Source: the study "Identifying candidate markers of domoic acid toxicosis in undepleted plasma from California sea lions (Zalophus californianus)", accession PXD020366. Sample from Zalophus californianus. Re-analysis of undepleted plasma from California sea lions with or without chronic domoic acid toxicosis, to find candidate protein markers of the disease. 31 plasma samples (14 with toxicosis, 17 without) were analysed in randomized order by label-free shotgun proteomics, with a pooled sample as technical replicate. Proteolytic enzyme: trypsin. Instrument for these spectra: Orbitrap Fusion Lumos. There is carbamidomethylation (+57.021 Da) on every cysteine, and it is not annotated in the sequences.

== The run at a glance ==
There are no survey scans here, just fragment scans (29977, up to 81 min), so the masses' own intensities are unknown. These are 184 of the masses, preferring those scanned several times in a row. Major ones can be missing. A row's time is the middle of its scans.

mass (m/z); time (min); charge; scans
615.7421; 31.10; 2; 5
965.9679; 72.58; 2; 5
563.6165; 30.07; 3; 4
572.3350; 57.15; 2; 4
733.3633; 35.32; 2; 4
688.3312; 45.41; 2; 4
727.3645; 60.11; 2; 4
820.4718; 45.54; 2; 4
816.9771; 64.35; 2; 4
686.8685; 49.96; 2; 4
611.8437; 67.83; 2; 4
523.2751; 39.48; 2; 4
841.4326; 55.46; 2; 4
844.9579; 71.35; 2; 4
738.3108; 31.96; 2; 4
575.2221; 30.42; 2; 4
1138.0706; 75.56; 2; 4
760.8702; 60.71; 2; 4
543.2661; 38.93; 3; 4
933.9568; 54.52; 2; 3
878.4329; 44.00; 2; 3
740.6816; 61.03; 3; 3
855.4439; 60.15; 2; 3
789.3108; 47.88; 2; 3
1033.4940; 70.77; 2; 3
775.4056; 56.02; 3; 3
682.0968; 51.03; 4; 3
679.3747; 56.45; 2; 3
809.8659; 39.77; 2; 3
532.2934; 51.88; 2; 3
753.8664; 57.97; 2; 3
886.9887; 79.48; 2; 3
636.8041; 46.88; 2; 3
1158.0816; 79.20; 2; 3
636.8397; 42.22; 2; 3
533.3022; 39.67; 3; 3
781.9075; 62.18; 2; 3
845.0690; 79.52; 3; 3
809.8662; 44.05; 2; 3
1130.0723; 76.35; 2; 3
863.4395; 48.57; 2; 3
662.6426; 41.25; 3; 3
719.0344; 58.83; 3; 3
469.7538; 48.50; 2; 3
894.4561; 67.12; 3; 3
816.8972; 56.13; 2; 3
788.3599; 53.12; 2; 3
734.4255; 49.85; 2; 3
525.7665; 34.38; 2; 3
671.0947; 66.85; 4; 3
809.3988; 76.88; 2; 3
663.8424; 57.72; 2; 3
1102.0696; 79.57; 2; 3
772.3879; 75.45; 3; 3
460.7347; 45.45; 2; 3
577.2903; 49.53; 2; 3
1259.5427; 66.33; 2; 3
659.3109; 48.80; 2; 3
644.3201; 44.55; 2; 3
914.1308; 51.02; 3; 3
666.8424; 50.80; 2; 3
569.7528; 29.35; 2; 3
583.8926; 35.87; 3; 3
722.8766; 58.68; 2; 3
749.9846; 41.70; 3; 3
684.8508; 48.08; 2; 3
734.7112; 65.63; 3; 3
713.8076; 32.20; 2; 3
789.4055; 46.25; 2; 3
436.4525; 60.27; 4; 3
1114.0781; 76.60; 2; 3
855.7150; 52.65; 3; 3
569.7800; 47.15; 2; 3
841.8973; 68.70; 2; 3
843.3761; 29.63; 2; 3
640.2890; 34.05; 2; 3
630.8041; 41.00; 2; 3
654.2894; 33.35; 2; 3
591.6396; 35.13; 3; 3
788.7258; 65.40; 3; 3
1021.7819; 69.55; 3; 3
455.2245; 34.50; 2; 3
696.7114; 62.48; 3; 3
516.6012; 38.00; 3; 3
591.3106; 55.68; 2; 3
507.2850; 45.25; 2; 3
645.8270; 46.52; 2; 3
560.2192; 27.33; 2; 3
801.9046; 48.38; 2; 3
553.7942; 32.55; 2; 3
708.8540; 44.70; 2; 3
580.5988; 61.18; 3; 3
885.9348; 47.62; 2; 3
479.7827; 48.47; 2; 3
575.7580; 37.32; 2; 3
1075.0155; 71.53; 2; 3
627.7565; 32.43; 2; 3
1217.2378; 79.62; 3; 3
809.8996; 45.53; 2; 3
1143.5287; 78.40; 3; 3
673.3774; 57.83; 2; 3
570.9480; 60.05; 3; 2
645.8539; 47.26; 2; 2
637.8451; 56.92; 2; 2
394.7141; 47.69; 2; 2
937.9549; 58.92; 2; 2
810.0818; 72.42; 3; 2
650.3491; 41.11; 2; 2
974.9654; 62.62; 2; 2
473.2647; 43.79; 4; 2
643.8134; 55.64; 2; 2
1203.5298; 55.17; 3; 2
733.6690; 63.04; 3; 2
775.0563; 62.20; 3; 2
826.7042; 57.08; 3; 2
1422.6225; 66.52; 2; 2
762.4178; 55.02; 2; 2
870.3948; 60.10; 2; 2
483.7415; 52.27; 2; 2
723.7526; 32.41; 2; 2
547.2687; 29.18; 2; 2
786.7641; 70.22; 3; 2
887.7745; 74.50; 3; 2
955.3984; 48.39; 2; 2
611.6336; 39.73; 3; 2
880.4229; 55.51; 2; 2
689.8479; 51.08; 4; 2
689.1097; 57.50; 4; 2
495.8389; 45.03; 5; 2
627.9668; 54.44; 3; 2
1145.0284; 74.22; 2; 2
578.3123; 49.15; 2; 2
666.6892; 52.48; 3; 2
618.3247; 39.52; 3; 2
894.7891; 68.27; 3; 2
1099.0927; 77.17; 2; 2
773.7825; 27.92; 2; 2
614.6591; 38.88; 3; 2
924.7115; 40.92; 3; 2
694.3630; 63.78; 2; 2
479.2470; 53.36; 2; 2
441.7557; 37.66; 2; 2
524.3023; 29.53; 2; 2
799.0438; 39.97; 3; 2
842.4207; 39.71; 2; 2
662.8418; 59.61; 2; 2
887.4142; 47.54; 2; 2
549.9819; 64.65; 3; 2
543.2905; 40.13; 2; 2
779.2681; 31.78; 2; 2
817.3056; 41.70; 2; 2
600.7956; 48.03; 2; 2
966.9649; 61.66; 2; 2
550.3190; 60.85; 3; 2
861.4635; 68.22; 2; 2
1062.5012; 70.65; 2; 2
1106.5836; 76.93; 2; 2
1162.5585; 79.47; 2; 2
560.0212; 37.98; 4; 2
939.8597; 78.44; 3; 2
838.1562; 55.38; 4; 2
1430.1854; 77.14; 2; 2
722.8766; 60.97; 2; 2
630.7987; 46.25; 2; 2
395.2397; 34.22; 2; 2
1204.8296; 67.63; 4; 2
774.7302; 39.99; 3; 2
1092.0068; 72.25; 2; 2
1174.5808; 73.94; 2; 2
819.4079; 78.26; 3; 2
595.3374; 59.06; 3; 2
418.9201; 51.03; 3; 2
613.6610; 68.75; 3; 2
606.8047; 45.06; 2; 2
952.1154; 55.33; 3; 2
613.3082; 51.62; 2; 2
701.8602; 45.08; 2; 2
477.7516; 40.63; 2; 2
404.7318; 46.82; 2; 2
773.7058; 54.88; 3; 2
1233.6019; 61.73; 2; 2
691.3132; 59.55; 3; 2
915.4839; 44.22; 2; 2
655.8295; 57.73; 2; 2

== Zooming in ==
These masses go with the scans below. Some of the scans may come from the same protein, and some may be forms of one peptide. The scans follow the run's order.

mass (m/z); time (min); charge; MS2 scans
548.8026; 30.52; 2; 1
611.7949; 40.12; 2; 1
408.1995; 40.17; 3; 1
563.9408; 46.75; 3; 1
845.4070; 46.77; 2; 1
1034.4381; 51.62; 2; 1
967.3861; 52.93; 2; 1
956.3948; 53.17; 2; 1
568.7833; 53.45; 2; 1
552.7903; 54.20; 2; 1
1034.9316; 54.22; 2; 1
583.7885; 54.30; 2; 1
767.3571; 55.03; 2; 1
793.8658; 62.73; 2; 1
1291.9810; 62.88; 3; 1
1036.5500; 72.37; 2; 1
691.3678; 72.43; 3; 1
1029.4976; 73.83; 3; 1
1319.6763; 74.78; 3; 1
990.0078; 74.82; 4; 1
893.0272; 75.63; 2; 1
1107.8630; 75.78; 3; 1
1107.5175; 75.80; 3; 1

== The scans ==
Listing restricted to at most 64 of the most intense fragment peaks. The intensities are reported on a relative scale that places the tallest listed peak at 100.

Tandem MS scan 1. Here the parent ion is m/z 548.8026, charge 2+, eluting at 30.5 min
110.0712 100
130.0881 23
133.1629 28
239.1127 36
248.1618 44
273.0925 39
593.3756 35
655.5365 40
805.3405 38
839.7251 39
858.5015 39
Assignments: {"y2 +TK": 248.1618, "y8": 858.5015, "b2 +HT": 239.1127, "y1-NH3": 130.0881, "H immonium": 110.0712}
Best candidate: HTTLGPLETK
Confidence: 0.55
Alternative assignments: something else [0.45]
Protein: Complement component C8 alpha chain isoform X1 (C8A, A0A6J2BC92), if the peptide is right

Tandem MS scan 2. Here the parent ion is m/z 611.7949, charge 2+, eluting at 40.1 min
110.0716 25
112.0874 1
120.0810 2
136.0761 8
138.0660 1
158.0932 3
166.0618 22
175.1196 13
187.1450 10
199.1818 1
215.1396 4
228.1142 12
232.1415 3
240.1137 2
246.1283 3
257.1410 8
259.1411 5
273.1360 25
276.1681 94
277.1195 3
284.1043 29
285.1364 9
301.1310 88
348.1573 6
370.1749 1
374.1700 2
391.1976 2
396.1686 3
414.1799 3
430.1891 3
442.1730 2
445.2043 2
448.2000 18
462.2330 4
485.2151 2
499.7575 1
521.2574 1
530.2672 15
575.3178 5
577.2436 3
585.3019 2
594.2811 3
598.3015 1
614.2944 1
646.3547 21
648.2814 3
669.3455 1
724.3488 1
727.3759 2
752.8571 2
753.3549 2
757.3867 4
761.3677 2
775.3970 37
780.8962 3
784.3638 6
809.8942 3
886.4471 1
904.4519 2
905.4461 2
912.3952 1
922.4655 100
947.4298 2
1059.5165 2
Assignments: {"y1 +R": 175.1196, "y2 +T": 276.1681, "y3 +D": 391.1976, "y4 +A": 462.2330, "y5 +L": 575.3178, "y6 +A": 646.3547, "y7 +E": 775.3970, "y8 +F": 922.4655, "y9(2+) +H": 530.2672, "b2 +YH": 301.1310, "b3 +F": 448.2000, "b4 +E": 577.2436, "b5 +A": 648.2814, "b6 +L": 761.3677, "b8 +AD": 947.4298, "y1-NH3": 158.0932, "y2-NH3": 259.1411, "y3-NH3": 374.1700, "y4-NH3": 445.2043, "y7-H2O": 757.3867, "y8-H2O": 904.4519, "y8-NH3": 905.4461, "y9-H2O(2+)": 521.2574, "b3-H2O": 430.1891, "a2": 273.1360, "internal HF-CO": 257.1410, "internal FE": 277.1195, "internal HF": 285.1364, "internal FEA": 348.1573, "internal HFE-H2O": 396.1686, "internal HFE": 414.1799, "internal HFEA": 485.2151, "H immonium": 110.0716, "R-NH3 immonium": 112.0874, "F immonium": 120.0810, "Y immonium": 136.0761}
Best candidate: YHFEALADTR
Confidence: 0.99
Protein: Complement component C8 alpha chain isoform X1 (C8A, A0A6J2BC92)

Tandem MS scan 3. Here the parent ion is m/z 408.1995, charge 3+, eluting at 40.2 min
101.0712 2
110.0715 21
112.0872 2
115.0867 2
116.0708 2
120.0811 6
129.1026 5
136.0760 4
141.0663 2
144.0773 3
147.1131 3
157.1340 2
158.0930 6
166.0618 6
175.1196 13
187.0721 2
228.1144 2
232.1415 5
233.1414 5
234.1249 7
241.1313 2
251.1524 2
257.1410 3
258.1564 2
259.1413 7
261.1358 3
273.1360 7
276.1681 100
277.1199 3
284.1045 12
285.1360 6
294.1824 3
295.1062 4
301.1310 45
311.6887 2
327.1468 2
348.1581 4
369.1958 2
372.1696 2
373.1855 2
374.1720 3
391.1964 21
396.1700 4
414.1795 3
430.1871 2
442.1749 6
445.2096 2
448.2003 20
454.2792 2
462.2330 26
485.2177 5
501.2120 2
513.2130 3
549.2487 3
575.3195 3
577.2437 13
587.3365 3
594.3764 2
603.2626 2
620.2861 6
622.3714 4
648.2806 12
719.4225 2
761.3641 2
The same neutral mass as scan 2, at another charge and at about the same time. The peaks in common include that scan's b4, b5, b6, y1, y2, y3, y4 and y5.
Assignments: {"y1 +R": 175.1196, "y2 +T": 276.1681, "y3 +D": 391.1964, "y4 +A": 462.2330, "y5 +L": 575.3195, "b2 +YH": 301.1310, "b3 +F": 448.2003, "b4 +E": 577.2437, "b5 +A": 648.2806, "b6 +L": 761.3641, "y1-NH3": 158.0930, "y2-H2O": 258.1564, "y2-NH3": 259.1413, "y3-H2O": 373.1855, "y3-NH3": 374.1720, "y4-NH3": 445.2096, "b3-H2O": 430.1871, "a2": 273.1360, "a4": 549.2487, "a5": 620.2861, "internal AD": 187.0721, "internal HF-CO": 257.1410, "internal FE": 277.1199, "internal HF": 285.1360, "internal FEA": 348.1581, "internal HFE-H2O": 396.1700, "internal HFE": 414.1795, "internal HFEA": 485.2177, "H immonium": 110.0715, "R-NH3 immonium": 112.0872, "F immonium": 120.0811, "Y immonium": 136.0760}
Best candidate: YHFEALADTR
Confidence: 0.99
Protein: Complement component C8 alpha chain isoform X1 (C8A, A0A6J2BC92)

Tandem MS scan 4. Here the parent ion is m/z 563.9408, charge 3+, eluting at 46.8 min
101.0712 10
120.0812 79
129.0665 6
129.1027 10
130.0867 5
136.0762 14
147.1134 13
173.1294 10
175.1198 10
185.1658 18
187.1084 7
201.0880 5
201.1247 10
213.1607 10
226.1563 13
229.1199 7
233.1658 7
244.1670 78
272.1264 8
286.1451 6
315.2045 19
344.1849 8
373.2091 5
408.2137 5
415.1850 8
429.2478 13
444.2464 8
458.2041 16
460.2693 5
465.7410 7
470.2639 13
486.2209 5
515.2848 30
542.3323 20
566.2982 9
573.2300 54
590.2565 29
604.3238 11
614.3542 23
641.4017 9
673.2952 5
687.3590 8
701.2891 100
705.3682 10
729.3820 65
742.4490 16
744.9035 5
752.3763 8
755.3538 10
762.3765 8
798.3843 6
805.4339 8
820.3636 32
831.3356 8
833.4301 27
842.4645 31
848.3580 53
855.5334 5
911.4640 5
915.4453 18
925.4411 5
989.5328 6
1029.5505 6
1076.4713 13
Assignments: {"y1 +K": 147.1134, "y2 +P": 244.1670, "y3 +A": 315.2045, "y4 +E": 444.2464, "y5 +A": 515.2848, "y6 +V": 614.3542, "y7 +D": 729.3820, "y8 +L": 842.4645, "y9 +F": 989.5328, "b4": 458.2041, "b5 +D": 573.2300, "b6 +Q": 701.2891, "b7 +F": 848.3580, "b9 +LD": 1076.4713, "y1-H2O": 129.1027, "y1-NH3": 130.0867, "y2-H2O": 226.1563, "b7-NH3": 831.3356, "a6": 673.2952, "a7": 820.3636, "internal AE": 201.0880, "internal LD-CO": 201.1247, "internal LD": 229.1199, "internal AEA": 272.1264, "internal DVAE": 415.1850, "Q immonium": 101.0712, "F immonium": 120.0812}
Best candidate: REGDDQFLDVAEAPK
Confidence: 0.99
Protein: Alpha-1B-glycoprotein (A1BG, A0A6P9F6J9)

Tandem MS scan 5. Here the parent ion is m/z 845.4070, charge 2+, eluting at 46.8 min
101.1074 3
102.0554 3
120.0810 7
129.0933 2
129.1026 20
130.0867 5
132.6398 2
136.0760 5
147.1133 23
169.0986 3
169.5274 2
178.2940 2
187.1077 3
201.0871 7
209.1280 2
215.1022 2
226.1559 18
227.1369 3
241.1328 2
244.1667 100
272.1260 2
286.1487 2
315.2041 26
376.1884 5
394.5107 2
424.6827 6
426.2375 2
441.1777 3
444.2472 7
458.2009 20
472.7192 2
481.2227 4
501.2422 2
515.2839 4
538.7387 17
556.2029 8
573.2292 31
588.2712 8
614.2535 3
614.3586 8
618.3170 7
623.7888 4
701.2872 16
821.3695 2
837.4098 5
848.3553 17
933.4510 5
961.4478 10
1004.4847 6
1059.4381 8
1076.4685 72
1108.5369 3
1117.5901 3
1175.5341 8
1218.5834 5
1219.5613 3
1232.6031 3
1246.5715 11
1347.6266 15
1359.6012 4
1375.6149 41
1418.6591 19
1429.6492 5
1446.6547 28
The same neutral mass as scan 4, at another charge and at about the same time. Shared peaks include that scan's b7, b9, y1, y2, y3, y4, y5 and y6.
Assignments: {"y1 +K": 147.1133, "y2 +P": 244.1667, "y3 +A": 315.2041, "y4 +E": 444.2472, "y5 +A": 515.2839, "y6 +V": 614.3586, "y10": 1117.5901, "b2 +RE": 286.1487, "b4 +GD": 458.2009, "b5 +D": 573.2292, "b6 +Q": 701.2872, "b7 +F": 848.3553, "b7(2+)": 424.6827, "b8 +L": 961.4478, "b8(2+)": 481.2227, "b9 +D": 1076.4685, "b9(2+)": 538.7387, "b10 +V": 1175.5341, "b10(2+)": 588.2712, "b11 +A": 1246.5715, "b11(2+)": 623.7888, "b12 +E": 1375.6149, "b13 +A": 1446.6547, "y1-H2O": 129.1026, "y1-NH3": 130.0867, "y2-H2O": 226.1559, "y2-NH3": 227.1369, "y4-H2O": 426.2375, "b4-NH3": 441.1777, "b5-NH3": 556.2029, "b9-NH3": 1059.4381, "a8": 933.4510, "a11": 1218.5834, "a12": 1347.6266, "a13": 1418.6591, "internal AP": 169.0986, "internal DV-CO": 187.1077, "internal AE": 201.0871, "internal DV": 215.1022, "internal AEA": 272.1260, "internal FLD": 376.1884, "K immonium": 101.1074, "E immonium": 102.0554, "F immonium": 120.0810}
Best candidate: REGDDQFLDVAEAPK
Confidence: 0.99
Protein: Alpha-1B-glycoprotein (A1BG, A0A6P9F6J9)

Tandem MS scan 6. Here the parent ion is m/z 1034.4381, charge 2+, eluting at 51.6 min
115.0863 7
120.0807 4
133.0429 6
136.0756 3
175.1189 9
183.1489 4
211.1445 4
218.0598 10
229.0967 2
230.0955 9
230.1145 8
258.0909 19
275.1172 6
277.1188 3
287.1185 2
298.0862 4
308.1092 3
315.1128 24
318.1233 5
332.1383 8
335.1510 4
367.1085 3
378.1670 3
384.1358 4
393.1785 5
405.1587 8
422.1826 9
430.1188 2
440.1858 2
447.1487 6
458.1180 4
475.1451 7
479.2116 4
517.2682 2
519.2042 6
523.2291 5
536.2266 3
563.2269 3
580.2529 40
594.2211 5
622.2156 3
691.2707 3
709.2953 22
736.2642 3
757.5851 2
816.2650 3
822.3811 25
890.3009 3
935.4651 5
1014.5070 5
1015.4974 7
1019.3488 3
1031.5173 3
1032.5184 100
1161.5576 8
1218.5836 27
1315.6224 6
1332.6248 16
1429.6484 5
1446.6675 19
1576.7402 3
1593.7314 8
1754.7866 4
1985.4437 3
Assignments: {"y1 +R": 175.1189, "y2 +C": 335.1510, "y3 +S": 422.1826, "y4 +T": 523.2291, "y5 +G": 580.2529, "y6 +E": 709.2953, "y7 +L": 822.3811, "y8 +I": 935.4651, "y9 +P": 1032.5184, "y10 +E": 1161.5576, "y11 +G": 1218.5836, "y12 +N": 1332.6248, "y13 +N": 1446.6675, "y14 +F": 1593.7314, "b2 +CG": 218.0598, "b3 +P": 315.1128, "b4 +C": 475.1451, "b5 +F": 622.2156, "b6 +N": 736.2642, "y2-NH3": 318.1233, "y3-NH3": 405.1587, "y5-NH3": 563.2269, "y9-H2O": 1014.5070, "y9-NH3": 1015.4974, "y13-NH3": 1429.6484, "b8-NH3": 890.3009, "a1": 133.0429, "a3": 287.1185, "a4": 447.1487, "a5": 594.2211, "internal PI-CO": 183.1489, "internal PI": 211.1445, "internal PC-CO": 230.0955, "internal PC": 258.0909, "internal CF": 308.1092, "internal PCFN": 519.2042, "F immonium": 120.0807}
Best candidate: CGPCFNNGEPILEGTSCR
Confidence: 0.99
Protein: Complement component C8 alpha chain isoform X1 (C8A, A0A6J2BC92)

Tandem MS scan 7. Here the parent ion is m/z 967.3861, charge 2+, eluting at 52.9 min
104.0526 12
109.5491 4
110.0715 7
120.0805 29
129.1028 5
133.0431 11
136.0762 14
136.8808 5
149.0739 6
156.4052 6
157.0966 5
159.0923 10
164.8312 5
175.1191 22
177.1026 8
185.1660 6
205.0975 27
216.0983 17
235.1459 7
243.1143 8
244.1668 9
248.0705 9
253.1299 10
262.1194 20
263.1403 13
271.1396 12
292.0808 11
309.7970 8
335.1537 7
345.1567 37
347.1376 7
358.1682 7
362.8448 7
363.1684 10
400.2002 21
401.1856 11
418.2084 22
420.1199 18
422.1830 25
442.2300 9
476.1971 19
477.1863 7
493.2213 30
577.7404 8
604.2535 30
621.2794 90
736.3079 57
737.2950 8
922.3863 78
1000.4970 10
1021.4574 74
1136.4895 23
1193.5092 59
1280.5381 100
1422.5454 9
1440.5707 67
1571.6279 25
Assignments: {"y1 +R": 175.1191, "y2 +C": 335.1537, "y3 +S": 422.1830, "y4 +A": 493.2213, "y5 +Q": 621.2794, "y6 +D": 736.3079, "y7 +W": 922.3863, "y8 +V": 1021.4574, "y9 +D": 1136.4895, "y10 +G": 1193.5092, "y11 +S": 1280.5381, "y12 +C": 1440.5707, "y13 +M": 1571.6279, "b2 +FG": 205.0975, "b3 +G": 262.1194, "b4 +T": 363.1684, "y5-NH3": 604.2535, "y12-H2O": 1422.5454, "b4-H2O": 345.1567, "b5-H2O": 476.1971, "a2": 177.1026, "internal GGT": 216.0983, "internal CS": 248.0705, "internal MC": 292.0808, "internal GGTM": 347.1376, "internal DVW": 401.1856, "internal CSGD": 420.1199, "M immonium": 104.0526, "F immonium": 120.0805, "C(cam) immonium": 133.0431, "W immonium": 159.0923}
Best candidate: FGGTMCSGDVWDQASCR
Confidence: 0.99
Protein: Complement component C8 alpha chain isoform X1 (C8A, A0A6J2BC92)

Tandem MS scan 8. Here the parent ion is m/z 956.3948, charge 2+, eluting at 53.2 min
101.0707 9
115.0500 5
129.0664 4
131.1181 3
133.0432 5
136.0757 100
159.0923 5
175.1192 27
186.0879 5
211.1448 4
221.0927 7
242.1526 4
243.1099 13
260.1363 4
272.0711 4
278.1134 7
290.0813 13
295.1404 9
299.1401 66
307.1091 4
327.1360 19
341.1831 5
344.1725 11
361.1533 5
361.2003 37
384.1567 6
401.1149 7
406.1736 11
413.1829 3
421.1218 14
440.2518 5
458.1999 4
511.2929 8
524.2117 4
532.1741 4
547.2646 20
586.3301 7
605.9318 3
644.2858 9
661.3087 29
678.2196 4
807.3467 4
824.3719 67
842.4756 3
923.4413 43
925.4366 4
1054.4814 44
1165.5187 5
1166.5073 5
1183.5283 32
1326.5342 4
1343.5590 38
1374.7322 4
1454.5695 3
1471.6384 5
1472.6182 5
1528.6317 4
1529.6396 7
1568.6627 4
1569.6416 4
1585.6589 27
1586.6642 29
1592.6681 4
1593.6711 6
Assignments: {"y1 +R": 175.1192, "y2 +W": 361.2003, "y4 +GE": 547.2646, "y5 +N": 661.3087, "y6 +Y": 824.3719, "y7 +V": 923.4413, "y8 +M": 1054.4814, "y9 +E": 1183.5283, "y10 +C": 1343.5590, "y12 +GQ": 1528.6317, "y13 +G": 1585.6589, "b2 +YY": 327.1360, "b3 +G": 384.1567, "y2-NH3": 344.1725, "y5-NH3": 644.2858, "y6-NH3": 807.3467, "y9-H2O": 1165.5187, "y9-NH3": 1166.5073, "y10-NH3": 1326.5342, "a2": 299.1401, "internal GG": 115.0500, "internal GQ": 186.0879, "internal YG": 221.0927, "internal GGQ": 243.1099, "internal CE-H2O": 272.0711, "internal YN": 278.1134, "internal CE": 290.0813, "internal YGGQ": 406.1736, "internal CEM": 421.1218, "Q immonium": 101.0707, "C(cam) immonium": 133.0432, "Y immonium": 136.0757, "W immonium": 159.0923, "y13+i": 1586.6642}
Best candidate: YYGGQCEMVYNGEWR
Confidence: 0.99
Protein: Complement component C8 alpha chain isoform X1 (C8A, A0A6J2BC92)

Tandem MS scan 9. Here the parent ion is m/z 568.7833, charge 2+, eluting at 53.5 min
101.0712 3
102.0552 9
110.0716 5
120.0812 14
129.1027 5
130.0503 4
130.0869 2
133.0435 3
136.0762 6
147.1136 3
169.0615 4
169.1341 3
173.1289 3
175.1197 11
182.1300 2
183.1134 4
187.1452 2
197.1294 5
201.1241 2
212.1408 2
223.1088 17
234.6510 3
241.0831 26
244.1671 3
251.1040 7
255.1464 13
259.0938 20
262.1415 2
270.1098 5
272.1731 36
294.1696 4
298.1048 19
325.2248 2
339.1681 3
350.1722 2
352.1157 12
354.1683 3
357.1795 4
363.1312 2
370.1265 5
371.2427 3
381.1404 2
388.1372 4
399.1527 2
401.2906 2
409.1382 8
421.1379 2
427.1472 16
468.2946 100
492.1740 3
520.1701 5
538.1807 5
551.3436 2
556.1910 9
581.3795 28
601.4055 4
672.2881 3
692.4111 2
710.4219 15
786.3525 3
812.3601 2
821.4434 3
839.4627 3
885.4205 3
Assignments: {"y1 +R": 175.1197, "y2 +P": 272.1731, "y3 +V": 371.2427, "y4 +P": 468.2946, "y5 +L": 581.3795, "y6 +E": 710.4219, "y7 +E": 839.4627, "b2 +(pyro)-QG": 169.0615, "b3 +E": 298.1048, "b4 +E": 427.1472, "b5 +E": 556.1910, "y2-NH3": 255.1464, "y6-H2O": 692.4111, "b4-H2O": 409.1382, "b5-H2O": 538.1807, "a3": 270.1098, "a4": 399.1527, "internal PV-CO": 169.1341, "internal PV": 197.1294, "internal EE-H2O": 241.0831, "internal EE": 259.0938, "internal EEE-H2O": 370.1265, "internal EEE": 388.1372, "Q immonium": 101.0712, "E immonium": 102.0552}
Best candidate: (pyro)-QGEEELPVPR
Confidence: 0.99
Protein: Alpha-1B-glycoprotein (A1BG, A0A6P9F6J9)

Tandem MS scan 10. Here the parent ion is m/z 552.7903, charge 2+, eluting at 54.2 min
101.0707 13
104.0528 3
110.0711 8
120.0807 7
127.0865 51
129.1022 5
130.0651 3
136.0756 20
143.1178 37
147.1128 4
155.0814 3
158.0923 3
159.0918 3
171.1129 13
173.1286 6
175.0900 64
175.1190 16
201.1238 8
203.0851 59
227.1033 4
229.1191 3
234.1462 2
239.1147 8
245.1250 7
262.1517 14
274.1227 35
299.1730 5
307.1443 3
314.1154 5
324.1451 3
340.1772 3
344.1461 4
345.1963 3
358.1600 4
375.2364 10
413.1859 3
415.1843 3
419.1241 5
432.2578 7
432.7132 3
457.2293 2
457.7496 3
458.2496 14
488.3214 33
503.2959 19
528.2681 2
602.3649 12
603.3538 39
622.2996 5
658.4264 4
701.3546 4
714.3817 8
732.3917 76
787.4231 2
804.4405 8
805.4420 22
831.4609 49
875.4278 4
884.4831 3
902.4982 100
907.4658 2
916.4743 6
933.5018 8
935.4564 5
Assignments: {"y1 +R": 175.1190, "y2 +S": 262.1517, "y3 +I": 375.2364, "y4 +L": 488.3214, "y5 +D": 603.3538, "y6 +E": 732.3917, "y7 +V": 831.4609, "y8 +A": 902.4982, "b2 +AM": 203.0851, "b3 +A": 274.1227, "y1-NH3": 158.0923, "y2-NH3": 245.1250, "y6-H2O": 714.3817, "y8-H2O": 884.4831, "a2": 175.0900, "internal AV-CO": 143.1178, "internal AV": 171.1129, "internal IS-CO": 173.1286, "internal IS": 201.1238, "internal VE": 229.1191, "internal VED": 344.1461, "internal EDL": 358.1600, "internal AVED": 415.1843, "internal VEDL": 457.2293, "M immonium": 104.0528}
Best candidate: AMAVEDLISR
Confidence: 0.99
Protein: Complement component C8 alpha chain isoform X1 (C8A, A0A6J2BC92)

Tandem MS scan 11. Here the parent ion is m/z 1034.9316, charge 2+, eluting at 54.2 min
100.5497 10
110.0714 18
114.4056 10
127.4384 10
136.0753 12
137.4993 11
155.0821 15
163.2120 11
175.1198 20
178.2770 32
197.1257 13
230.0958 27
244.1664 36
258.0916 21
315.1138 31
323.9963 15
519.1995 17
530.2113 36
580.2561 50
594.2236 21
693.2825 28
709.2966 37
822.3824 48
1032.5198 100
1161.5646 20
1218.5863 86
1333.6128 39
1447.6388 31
Compared with scan 6, the neutral mass is about 0.99 Da heavier. The peaks in common include scan 6's b3, y1, y5, y6, y7, y9, y10 and y11. Moved by the same mass: scan 6's y12 to 1333.6128.
Assignments: {"y1 +R": 175.1198, "y5": 580.2561, "y6 +E": 709.2966, "y7 +L": 822.3824, "y9 +PI": 1032.5198, "y10 +E": 1161.5646, "y11 +G": 1218.5863, "y12 +N(deam)": 1333.6128, "b3 +CGP": 315.1138, "internal GP": 155.0821, "internal PC-CO": 230.0958, "internal PC": 258.0916}
Best candidate: CGPCFNN(deam)GEPILEGTSCR
Confidence: 0.90
Protein: Complement component C8 alpha chain isoform X1 (C8A, A0A6J2BC92)

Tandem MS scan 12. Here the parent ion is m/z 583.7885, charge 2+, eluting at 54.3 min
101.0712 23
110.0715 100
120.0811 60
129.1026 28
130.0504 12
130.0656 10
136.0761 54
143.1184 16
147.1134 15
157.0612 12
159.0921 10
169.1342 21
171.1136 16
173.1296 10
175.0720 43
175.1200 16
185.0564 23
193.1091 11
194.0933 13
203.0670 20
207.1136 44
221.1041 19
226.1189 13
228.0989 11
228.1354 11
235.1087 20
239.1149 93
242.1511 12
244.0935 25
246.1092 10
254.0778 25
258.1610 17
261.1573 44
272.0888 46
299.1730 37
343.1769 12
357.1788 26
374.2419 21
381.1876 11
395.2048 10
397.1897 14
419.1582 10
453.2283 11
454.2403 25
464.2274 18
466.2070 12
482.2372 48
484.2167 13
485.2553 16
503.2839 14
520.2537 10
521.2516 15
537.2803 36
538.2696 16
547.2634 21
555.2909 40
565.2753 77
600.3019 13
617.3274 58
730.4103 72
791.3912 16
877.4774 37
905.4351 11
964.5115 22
Assignments: {"y1 +K": 147.1134, "y2 +N": 261.1573, "y3 +L": 374.2419, "y4 +E": 503.2839, "y5 +N": 617.3274, "y6 +L": 730.4103, "y7 +F": 877.4774, "y8 +S": 964.5115, "b2 +DS": 203.0670, "y1-H2O": 129.1026, "y5-NH3": 600.3019, "b2-H2O": 185.0564, "b3-H2O": 272.0888, "b4-H2O": 419.1582, "a2": 175.0720, "internal LNE": 357.1788, "F immonium": 120.0811}
Best candidate: DSSFLNELNK
Confidence: 0.99
Protein: Complement component C8 alpha chain isoform X1 (C8A, A0A6J2BC92)

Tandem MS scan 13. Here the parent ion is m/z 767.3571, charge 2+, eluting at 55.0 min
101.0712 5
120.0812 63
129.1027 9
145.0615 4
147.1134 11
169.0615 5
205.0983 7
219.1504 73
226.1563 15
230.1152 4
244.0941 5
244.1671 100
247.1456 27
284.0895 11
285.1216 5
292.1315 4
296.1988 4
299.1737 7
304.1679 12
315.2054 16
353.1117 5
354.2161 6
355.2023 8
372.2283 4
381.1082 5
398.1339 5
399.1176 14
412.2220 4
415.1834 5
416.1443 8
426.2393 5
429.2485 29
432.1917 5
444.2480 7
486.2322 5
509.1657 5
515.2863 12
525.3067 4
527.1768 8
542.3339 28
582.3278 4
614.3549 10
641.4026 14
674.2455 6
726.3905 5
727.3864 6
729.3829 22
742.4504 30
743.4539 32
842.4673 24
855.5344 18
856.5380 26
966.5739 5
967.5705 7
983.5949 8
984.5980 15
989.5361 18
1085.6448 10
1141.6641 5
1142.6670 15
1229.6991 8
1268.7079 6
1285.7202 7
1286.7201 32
Against scan 5, the neutral mass is about 156.10 Da lighter. The peaks in common include that scan's y1, y2, y3, y4, y5 and y6.
Assignments: {"y1 +K": 147.1134, "y2 +P": 244.1671, "y3 +A": 315.2054, "y4 +E": 444.2480, "y5 +A": 515.2863, "y6 +V": 614.3549, "y7 +D": 729.3829, "y8 +L": 842.4673, "y9 +F": 989.5361, "y1-H2O": 129.1027, "y2-H2O": 226.1563, "y4-H2O": 426.2393, "b2-H2O": 169.0615, "b3-H2O": 284.0895, "b4-H2O": 399.1176, "b5-H2O": 527.1768, "b6-H2O": 674.2455, "internal DVAE": 415.1834, "internal GDDQ": 416.1443, "Q immonium": 101.0712, "F immonium": 120.0812}
Best candidate: EGDDQFLDVAEAPK
Confidence: 0.99
Protein: Alpha-1B-glycoprotein (A1BG, A0A6P9F6J9)

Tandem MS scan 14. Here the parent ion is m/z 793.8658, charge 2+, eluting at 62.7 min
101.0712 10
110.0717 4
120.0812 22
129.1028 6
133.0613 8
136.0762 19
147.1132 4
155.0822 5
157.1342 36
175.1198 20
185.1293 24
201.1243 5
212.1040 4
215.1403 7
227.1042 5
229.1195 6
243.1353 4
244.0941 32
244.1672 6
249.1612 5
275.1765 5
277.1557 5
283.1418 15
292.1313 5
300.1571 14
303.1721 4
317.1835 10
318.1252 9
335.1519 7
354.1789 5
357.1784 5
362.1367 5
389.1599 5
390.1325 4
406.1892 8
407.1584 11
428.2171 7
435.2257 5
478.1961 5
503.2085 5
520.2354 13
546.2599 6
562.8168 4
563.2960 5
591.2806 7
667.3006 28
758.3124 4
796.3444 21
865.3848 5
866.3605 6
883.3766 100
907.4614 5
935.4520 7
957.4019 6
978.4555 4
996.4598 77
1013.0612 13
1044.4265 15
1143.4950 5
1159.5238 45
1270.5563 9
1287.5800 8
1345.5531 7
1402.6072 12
Assignments: {"y1 +R": 175.1198, "y2 +C": 335.1519, "y3 +A": 406.1892, "y4 +N": 520.2354, "y5 +F": 667.3006, "y6 +E": 796.3444, "y7 +S": 883.3766, "y8 +L": 996.4598, "y9 +Y": 1159.5238, "y10 +Q": 1287.5800, "y11 +D": 1402.6072, "b2 +AL": 185.1293, "b3 +D": 300.1571, "b4 +Q": 428.2171, "b5 +Y": 591.2806, "y2-NH3": 318.1252, "y3-NH3": 389.1599, "y4-NH3": 503.2085, "y8-H2O": 978.4555, "y10-NH3": 1270.5563, "a2": 157.1342, "internal LS": 201.1243, "internal LD": 229.1195, "internal DQ": 244.0941, "internal YL-CO": 249.1612, "internal YL": 277.1557, "internal QY": 292.1313, "internal LDQ": 357.1784, "internal DQY": 407.1584, "internal SEFN": 478.1961, "Q immonium": 101.0712, "F immonium": 120.0812, "Y immonium": 136.0762}
Best candidate: ALDQYLSEFNACR
Confidence: 0.99
Protein: Complement component C8 alpha chain isoform X1 (C8A, A0A6J2BC92)

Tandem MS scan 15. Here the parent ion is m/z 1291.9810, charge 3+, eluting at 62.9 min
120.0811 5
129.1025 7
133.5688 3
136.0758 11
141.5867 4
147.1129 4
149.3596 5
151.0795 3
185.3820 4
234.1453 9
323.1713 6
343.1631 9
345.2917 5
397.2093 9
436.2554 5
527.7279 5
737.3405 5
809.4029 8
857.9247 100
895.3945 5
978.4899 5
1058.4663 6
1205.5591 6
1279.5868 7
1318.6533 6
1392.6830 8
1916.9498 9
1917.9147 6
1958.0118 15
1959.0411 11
Assignments: no ion series assigned
Best candidate: unassigned

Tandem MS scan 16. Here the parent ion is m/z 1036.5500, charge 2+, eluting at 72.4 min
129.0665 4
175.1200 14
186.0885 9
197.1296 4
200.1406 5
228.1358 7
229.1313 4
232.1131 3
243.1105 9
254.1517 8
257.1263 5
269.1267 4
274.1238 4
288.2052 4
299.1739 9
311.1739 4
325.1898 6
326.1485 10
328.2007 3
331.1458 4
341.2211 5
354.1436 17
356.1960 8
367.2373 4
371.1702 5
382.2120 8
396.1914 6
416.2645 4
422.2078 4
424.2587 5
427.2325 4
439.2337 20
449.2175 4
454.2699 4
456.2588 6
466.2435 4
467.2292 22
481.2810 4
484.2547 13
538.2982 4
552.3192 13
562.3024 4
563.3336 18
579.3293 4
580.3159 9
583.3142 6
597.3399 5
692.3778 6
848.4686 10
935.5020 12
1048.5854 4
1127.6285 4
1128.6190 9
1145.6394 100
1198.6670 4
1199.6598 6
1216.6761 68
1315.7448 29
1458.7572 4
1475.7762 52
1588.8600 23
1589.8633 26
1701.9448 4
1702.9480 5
Assignments: {"y1 +R": 175.1200, "y2 +L": 288.2052, "y3 +Q": 416.2645, "y4 +F": 563.3336, "y5 +E": 692.3778, "y7 +GV": 848.4686, "y8 +S": 935.5020, "y9 +L": 1048.5854, "y10 +P": 1145.6394, "y11 +A": 1216.6761, "y12 +V": 1315.7448, "y13 +C": 1475.7762, "y14 +L": 1588.8600, "y15 +L": 1701.9448, "b2 +GA": 129.0665, "b3 +G": 186.0885, "b4 +A": 257.1263, "b5 +N": 371.1702, "b6 +L": 484.2547, "b7 +L": 597.3399, "y10-H2O": 1127.6285, "y10-NH3": 1128.6190, "y11-H2O": 1198.6670, "y11-NH3": 1199.6598, "y13-NH3": 1458.7572, "b5-NH3": 354.1436, "b6-H2O": 466.2435, "b6-NH3": 467.2292, "b7-H2O": 579.3293, "b7-NH3": 580.3159, "a4": 229.1313, "a6": 456.2588, "internal NL-CO": 200.1406, "internal NL": 228.1358, "internal GAN": 243.1105, "internal LC": 274.1238, "internal ANL": 299.1739, "internal CVA": 331.1458, "internal NLL": 341.2211, "internal GANL": 356.1960, "internal PLSGV": 454.2699, "internal PLSGVE": 583.3142, "y14+i": 1589.8633, "y15+i": 1702.9480}
Best candidate: GAGANLLCVAPLSGVEFQLR
Confidence: 0.99
Protein: Alpha-1B-glycoprotein (A1BG, A0A6P9F6J9)

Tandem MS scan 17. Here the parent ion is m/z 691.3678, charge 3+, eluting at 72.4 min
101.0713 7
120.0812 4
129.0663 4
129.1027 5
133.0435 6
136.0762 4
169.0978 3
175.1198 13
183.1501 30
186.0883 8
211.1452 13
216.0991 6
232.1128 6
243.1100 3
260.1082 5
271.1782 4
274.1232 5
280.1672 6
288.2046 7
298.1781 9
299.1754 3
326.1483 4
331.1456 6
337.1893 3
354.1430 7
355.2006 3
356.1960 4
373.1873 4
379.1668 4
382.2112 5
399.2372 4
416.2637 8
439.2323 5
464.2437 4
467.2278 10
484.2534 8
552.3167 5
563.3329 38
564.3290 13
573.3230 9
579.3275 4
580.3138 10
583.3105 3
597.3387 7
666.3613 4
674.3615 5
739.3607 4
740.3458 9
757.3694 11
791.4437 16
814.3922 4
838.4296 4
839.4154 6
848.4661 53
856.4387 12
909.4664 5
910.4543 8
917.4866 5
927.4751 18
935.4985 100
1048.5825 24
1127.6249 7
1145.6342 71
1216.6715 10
The same neutral mass as scan 16, at another charge and at about the same time. Shared peaks include scan 16's y2, y3, y4, y7, y8, y9, y10 and y11.
Assignments: {"y1 +R": 175.1198, "y2 +L": 288.2046, "y3 +Q": 416.2637, "y4 +F": 563.3329, "y6 +VE": 791.4437, "y7 +G": 848.4661, "y8 +S": 935.4985, "y9 +L": 1048.5825, "y10 +P": 1145.6342, "y10(2+)": 573.3230, "y11 +A": 1216.6715, "b2 +GA": 129.0663, "b3 +G": 186.0883, "b6 +ANL": 484.2534, "b7 +L": 597.3387, "b8 +C": 757.3694, "b9 +V": 856.4387, "b10 +A": 927.4751, "y2-NH3": 271.1782, "y3-NH3": 399.2372, "y5-H2O": 674.3615, "y8-H2O": 917.4866, "y10-H2O": 1127.6249, "b5-NH3": 354.1430, "b6-NH3": 467.2278, "b7-H2O": 579.3275, "b7-NH3": 580.3138, "b8-H2O": 739.3607, "b8-NH3": 740.3458, "b9-H2O": 838.4296, "b9-NH3": 839.4154, "b10-H2O": 909.4664, "b10-NH3": 910.4543, "a2": 101.0713, "internal AP": 169.0978, "internal PL-CO": 183.1501, "internal PL": 211.1452, "internal CV-CO": 232.1128, "internal GAN": 243.1100, "internal CV": 260.1082, "internal LC": 274.1232, "internal PLS-H2O": 280.1672, "internal PLS": 298.1781, "internal ANL": 299.1754, "internal CVA": 331.1456, "internal PLSG": 355.2006, "internal GANL": 356.1960, "internal PLSGVE": 583.3105, "F immonium": 120.0812, "C(cam) immonium": 133.0435}
Best candidate: GAGANLLCVAPLSGVEFQLR
Confidence: 0.99
Protein: Alpha-1B-glycoprotein (A1BG, A0A6P9F6J9)

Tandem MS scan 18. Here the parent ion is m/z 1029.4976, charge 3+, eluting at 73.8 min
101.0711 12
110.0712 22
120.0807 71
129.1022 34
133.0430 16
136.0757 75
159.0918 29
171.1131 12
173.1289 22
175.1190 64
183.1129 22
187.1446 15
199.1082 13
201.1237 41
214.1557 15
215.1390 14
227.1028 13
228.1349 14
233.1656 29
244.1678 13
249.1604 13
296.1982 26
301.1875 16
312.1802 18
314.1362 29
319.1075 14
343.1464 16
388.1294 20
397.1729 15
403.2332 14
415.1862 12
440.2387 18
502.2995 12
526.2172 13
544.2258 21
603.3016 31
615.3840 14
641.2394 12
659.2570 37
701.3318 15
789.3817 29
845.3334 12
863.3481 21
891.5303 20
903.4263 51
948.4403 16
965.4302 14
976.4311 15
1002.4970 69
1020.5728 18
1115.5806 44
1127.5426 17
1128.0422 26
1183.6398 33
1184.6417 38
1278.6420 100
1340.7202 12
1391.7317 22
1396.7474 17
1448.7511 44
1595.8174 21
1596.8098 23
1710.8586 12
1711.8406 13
Assignments: {"y1 +R": 175.1190, "y3 +LD": 403.2332, "y4 +V": 502.2995, "y5 +L": 615.3840, "y7 +YI": 891.5303, "y8 +E": 1020.5728, "y9 +Y": 1183.6398, "y12 +GGV": 1396.7474, "y14-H2O": 1596.8098, "a2": 233.1656, "H immonium": 110.0712, "F immonium": 120.0807, "Y immonium": 136.0757, "y9+i": 1184.6417}
Best candidate: FIN(deam)DYGTHYITSGSMGGVYEYILVLDR with an M+2 precursor
Confidence: 0.65
Alternative assignments: FINDYGTHYITSGSMGGVYEYILVLDR with an M+3 precursor [0.25]
Either deamidation, or the instrument picked a heavier isotope.
Protein: Complement component C8 alpha chain isoform X1 (C8A, A0A6J2BC92)

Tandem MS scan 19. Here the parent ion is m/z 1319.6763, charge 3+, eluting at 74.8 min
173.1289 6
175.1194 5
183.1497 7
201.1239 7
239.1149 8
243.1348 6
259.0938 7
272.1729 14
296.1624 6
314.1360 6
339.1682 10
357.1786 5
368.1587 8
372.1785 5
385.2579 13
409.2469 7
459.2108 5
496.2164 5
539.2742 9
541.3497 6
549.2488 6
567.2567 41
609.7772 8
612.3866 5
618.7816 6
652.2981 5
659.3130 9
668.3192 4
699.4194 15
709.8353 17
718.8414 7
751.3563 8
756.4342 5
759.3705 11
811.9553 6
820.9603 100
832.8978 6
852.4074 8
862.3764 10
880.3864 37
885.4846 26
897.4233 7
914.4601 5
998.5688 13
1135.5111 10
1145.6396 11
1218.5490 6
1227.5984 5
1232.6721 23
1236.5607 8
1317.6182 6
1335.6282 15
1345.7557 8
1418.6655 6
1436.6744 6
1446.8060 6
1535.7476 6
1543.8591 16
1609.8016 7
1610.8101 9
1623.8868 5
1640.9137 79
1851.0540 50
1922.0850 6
Assignments: {"y1 +R": 175.1194, "y2 +P": 272.1729, "y3 +L": 385.2579, "y5 +GV": 541.3497, "y6 +A": 612.3866, "y7 +S": 699.4194, "y9 +GE": 885.4846, "y10 +L": 998.5688, "y11 +F": 1145.6396, "y12 +S": 1232.6721, "y13 +L": 1345.7557, "y14 +T": 1446.8060, "y15 +P": 1543.8591, "y16 +P": 1640.9137, "y16(2+)": 820.9603, "y18 +PL": 1851.0540, "y19 +A": 1922.0850, "b2 +TH": 239.1149, "b3 +E": 368.1587, "b5 +AG": 496.2164, "b6 +A": 567.2567, "b9 +PSE": 880.3864, "b12 +PSA": 1135.5111, "b13 +T": 1236.5607, "b13(2+)": 618.7816, "b14 +V": 1335.6282, "b14(2+)": 668.3192, "b15 +T": 1436.6744, "b15(2+)": 718.8414, "b16 +V": 1535.7476, "b17(2+) +E": 832.8978, "b18(2+) +E": 897.4233, "y16-NH3": 1623.8868, "y16-H2O(2+)": 811.9553, "b6-H2O": 549.2488, "b9-H2O": 862.3764, "b13-H2O": 1218.5490, "b13-H2O(2+)": 609.7772, "b14-H2O": 1317.6182, "b14-H2O(2+)": 659.3130, "b15-H2O": 1418.6655, "b15-H2O(2+)": 709.8353, "b16-H2O(2+)": 759.3705, "internal TV-CO": 173.1289, "internal TV": 201.1239, "internal EL": 243.1348, "internal EE": 259.0938, "internal PPT": 296.1624, "internal PSE": 314.1360, "internal PSAT": 357.1786, "internal EEL": 372.1785, "internal LPPT": 409.2469, "internal TVEE": 459.2108}
Best candidate: THEAGAPSEPSATVTVEELEAPLPPTLSFLGESAGVLPR
Confidence: 0.99
Protein: Alpha-1B-glycoprotein (A1BG, A0A6P9F6J9)

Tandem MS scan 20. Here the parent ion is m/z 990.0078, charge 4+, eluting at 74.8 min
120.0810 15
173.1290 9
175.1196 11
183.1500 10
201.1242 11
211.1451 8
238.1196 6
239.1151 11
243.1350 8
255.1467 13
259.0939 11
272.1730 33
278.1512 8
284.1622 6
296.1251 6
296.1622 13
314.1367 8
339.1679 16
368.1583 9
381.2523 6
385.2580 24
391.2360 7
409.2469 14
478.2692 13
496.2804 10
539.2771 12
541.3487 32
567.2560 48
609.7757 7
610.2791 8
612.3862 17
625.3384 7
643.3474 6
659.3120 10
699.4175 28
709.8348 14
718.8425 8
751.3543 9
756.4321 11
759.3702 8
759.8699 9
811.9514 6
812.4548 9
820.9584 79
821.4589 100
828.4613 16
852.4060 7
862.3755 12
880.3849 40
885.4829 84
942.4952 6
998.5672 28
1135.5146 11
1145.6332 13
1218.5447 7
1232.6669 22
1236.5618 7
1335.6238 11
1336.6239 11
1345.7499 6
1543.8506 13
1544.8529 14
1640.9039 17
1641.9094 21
The same neutral mass as scan 19, at another charge and at about the same time. Shared peaks include that scan's y9, y10, y11, y12, y13, y15, y16 and y16(2+).
Assignments: {"y1 +R": 175.1196, "y2 +P": 272.1730, "y3 +L": 385.2580, "y5 +GV": 541.3487, "y6 +A": 612.3862, "y7 +S": 699.4175, "y8 +E": 828.4613, "y9 +G": 885.4829, "y10 +L": 998.5672, "y11 +F": 1145.6332, "y12 +S": 1232.6669, "y13 +L": 1345.7499, "y15 +PT": 1543.8506, "y16 +P": 1640.9039, "y16(2+)": 820.9584, "b2 +TH": 239.1151, "b3 +E": 368.1583, "b6 +AGA": 567.2560, "b9 +PSE": 880.3849, "b12 +PSA": 1135.5146, "b13 +T": 1236.5618, "b14 +V": 1335.6238, "b15(2+) +T": 718.8425, "y2-NH3": 255.1467, "y16-H2O(2+)": 811.9514, "b9-H2O": 862.3755, "b13-H2O": 1218.5447, "b13-H2O(2+)": 609.7757, "b14-H2O(2+)": 659.3120, "b15-H2O(2+)": 709.8348, "b16-H2O(2+)": 759.3702, "internal TV-CO": 173.1290, "internal PL-CO": 183.1500, "internal TV": 201.1242, "internal PL": 211.1451, "internal EL": 243.1350, "internal EE": 259.0939, "internal PPT-H2O": 278.1512, "internal PSE-H2O": 296.1251, "internal PPT": 296.1622, "internal PSE": 314.1367, "internal LPPT": 409.2469, "internal PPTLS": 496.2804, "internal PPTLSF": 643.3474, "F immonium": 120.0810, "b13-H2O(2+)+i": 610.2791, "b16-H2O(2+)+i": 759.8699, "y16-H2O(2+)+i": 812.4548, "y16(2+)+i": 821.4589, "b14+i": 1336.6239, "y15+i": 1544.8529, "y16+i": 1641.9094}
Best candidate: THEAGAPSEPSATVTVEELEAPLPPTLSFLGESAGVLPR
Confidence: 0.99
Protein: Alpha-1B-glycoprotein (A1BG, A0A6P9F6J9)

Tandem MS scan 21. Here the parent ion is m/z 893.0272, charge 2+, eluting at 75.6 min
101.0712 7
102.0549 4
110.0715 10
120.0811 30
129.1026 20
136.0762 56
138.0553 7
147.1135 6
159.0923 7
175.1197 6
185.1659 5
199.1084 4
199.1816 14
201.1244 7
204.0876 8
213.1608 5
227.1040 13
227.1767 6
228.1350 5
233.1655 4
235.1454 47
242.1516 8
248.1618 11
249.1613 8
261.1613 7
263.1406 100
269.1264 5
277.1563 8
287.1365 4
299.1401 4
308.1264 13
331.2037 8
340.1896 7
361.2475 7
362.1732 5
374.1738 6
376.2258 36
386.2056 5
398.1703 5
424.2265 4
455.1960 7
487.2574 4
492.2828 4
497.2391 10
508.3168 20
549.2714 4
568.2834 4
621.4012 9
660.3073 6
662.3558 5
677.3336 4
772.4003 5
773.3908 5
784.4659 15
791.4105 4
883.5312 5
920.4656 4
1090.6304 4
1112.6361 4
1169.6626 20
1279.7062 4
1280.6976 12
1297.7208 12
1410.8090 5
Assignments: no ion series assigned
Best candidate: none found
A peptide near this m/z would explain some peaks: VYLIQGTQVYIFLTK (2+), giving y1 147.1135, y2 248.1618, b2 263.1406, y3 361.2475, b3 376.2258, y4 508.3168, y5 621.4012, y6 784.4659, y7 883.5312, y9 1112.6361, y10 1169.6626, y11 1297.7208

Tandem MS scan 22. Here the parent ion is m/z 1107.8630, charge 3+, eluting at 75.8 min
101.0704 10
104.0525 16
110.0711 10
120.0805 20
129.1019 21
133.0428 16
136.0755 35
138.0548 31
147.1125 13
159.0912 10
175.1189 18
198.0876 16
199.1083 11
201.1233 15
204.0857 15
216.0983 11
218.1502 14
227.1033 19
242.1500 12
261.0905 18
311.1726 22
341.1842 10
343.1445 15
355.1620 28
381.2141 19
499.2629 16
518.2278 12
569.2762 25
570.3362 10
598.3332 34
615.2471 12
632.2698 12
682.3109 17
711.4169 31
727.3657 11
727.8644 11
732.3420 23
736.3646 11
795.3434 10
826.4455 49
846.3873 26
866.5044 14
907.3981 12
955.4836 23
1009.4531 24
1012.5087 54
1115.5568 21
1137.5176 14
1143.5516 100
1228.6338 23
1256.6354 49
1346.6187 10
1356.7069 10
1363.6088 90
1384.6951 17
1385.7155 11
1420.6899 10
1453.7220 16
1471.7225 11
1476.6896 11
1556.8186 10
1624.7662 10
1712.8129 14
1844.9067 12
Assignments: {"y1 +K": 147.1125, "y2 +A": 218.1502, "y3 +Y": 381.2141, "y5 +GM": 569.2762, "y6 +Y": 732.3420, "y7 +N": 846.3873, "y8 +Y": 1009.4531, "y9 +Q": 1137.5176, "y11 +PE": 1363.6088, "y11(2+)": 682.3109, "y12 +L": 1476.6896, "b4": 499.2629, "b5 +V": 598.3332, "b6 +L": 711.4169, "b7 +D": 826.4455, "b8 +E": 955.4836, "b9 +G": 1012.5087, "b10 +M": 1143.5516, "b11 +L": 1256.6354, "b12 +Q": 1384.6951, "b13 +S": 1471.7225, "b13(2+)": 736.3646, "b16 +LME": 1844.9067, "y1-H2O": 129.1019, "y2-NH3": 201.1233, "b13-H2O": 1453.7220, "b13-H2O(2+)": 727.3657, "b13-NH3(2+)": 727.8644, "a5": 570.3362, "a10": 1115.5568, "a11": 1228.6338, "a12": 1356.7069, "internal QS-H2O": 198.0876, "internal PE-CO": 199.1083, "internal QS": 216.0983, "internal PE": 227.1033, "internal LQ": 242.1500, "internal ME": 261.0905, "internal PEQ": 355.1620, "internal PEQY": 518.2278, "internal PEQYN": 632.2698, "Q immonium": 101.0704, "M immonium": 104.0525, "Y immonium": 136.0755}
Best candidate: RDNIVLDEGMLQSLMELPEQYNYGMYAK with an M+1 precursor
Confidence: 0.99
Protein: Complement component C8 alpha chain isoform X1 (C8A, A0A6J2BC92)

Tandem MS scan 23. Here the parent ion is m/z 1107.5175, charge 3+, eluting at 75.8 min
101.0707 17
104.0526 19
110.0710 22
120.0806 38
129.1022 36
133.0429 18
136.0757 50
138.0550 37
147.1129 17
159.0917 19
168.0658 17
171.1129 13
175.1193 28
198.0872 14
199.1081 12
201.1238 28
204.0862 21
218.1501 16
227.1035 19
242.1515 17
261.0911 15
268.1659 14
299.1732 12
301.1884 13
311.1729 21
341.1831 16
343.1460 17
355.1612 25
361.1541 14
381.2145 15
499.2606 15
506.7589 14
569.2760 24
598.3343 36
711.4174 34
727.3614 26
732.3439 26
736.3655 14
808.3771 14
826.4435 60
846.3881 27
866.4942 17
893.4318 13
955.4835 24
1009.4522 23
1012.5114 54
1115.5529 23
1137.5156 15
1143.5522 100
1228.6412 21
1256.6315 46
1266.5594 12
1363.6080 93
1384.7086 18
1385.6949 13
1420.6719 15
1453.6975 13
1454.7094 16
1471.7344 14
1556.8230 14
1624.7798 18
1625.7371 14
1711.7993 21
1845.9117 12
Assignments: {"y1 +K": 147.1129, "y2 +A": 218.1501, "y3 +Y": 381.2145, "y5 +GM": 569.2760, "y6 +Y": 732.3439, "y7 +N": 846.3881, "y8 +Y": 1009.4522, "y9 +Q": 1137.5156, "y10 +E": 1266.5594, "y11 +P": 1363.6080, "b4": 499.2606, "b5 +V": 598.3343, "b6 +L": 711.4174, "b7 +D": 826.4435, "b8 +E": 955.4835, "b9 +G": 1012.5114, "b9(2+)": 506.7589, "b10 +M": 1143.5522, "b11 +L": 1256.6315, "b12 +Q": 1384.7086, "b13 +S": 1471.7344, "b13(2+)": 736.3655, "y1-H2O": 129.1022, "y2-NH3": 201.1238, "b13-H2O": 1453.6975, "b13-NH3": 1454.7094, "b13-H2O(2+)": 727.3614, "a10": 1115.5529, "a11": 1228.6412, "internal PE-CO": 199.1081, "internal PE": 227.1035, "internal LQ": 242.1515, "internal ME": 261.0911, "internal PEQ": 355.1612, "Q immonium": 101.0707, "M immonium": 104.0526, "Y immonium": 136.0757}
Best candidate: RDNIVLDEGMLQSLMELPEQYNYGMYAK
Confidence: 0.90
Protein: Complement component C8 alpha chain isoform X1 (C8A, A0A6J2BC92)

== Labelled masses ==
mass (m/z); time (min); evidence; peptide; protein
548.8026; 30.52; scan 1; HTTLGPLETK (uncertain); C8A, if the peptide is right
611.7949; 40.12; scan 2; YHFEALADTR; C8A
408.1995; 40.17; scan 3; YHFEALADTR; C8A
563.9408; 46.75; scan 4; REGDDQFLDVAEAPK; A1BG
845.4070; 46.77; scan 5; REGDDQFLDVAEAPK; A1BG
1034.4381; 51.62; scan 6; CGPCFNNGEPILEGTSCR; C8A
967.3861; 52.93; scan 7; FGGTMCSGDVWDQASCR; C8A
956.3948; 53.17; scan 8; YYGGQCEMVYNGEWR; C8A
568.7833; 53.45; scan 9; (pyro)-QGEEELPVPR; A1BG
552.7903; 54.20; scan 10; AMAVEDLISR; C8A
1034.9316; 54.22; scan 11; CGPCFNN(deam)GEPILEGTSCR; C8A
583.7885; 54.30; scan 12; DSSFLNELNK; C8A
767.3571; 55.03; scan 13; EGDDQFLDVAEAPK; A1BG
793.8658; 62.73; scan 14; ALDQYLSEFNACR; C8A
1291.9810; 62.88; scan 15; unknown; -
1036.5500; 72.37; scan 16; GAGANLLCVAPLSGVEFQLR; A1BG
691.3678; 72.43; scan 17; GAGANLLCVAPLSGVEFQLR; A1BG
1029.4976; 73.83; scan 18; FIN(deam)DYGTHYITSGSMGGVYEYILVLDR with an M+2 precursor (uncertain); C8A
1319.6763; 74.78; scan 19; THEAGAPSEPSATVTVEELEAPLPPTLSFLGESAGVLPR; A1BG
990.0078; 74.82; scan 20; THEAGAPSEPSATVTVEELEAPLPPTLSFLGESAGVLPR; A1BG
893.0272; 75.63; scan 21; unknown; -
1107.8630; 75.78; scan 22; RDNIVLDEGMLQSLMELPEQYNYGMYAK with an M+1 precursor; C8A
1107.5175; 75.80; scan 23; RDNIVLDEGMLQSLMELPEQYNYGMYAK; C8A

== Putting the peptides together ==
- Scans 2, 3, 6, 7, 8, 10, 11, 12, 14, 18, 22 and 23: 9 peptides of Complement component C8 alpha chain isoform X1 (C8A, A0A6J2BC92). These scans cover residues 72-88, 175-189, 218-227, 275-284, 308-362, 418-427 and 507-537 of its 605 residues. Scan 1 may belong here too.
- Scans 4, 5, 9, 13, 16, 17, 19 and 20: 5 peptides of Alpha-1B-glycoprotein (A1BG, A0A6P9F6J9). These scans cover residues 18-32 and 52-120 of its 165 residues.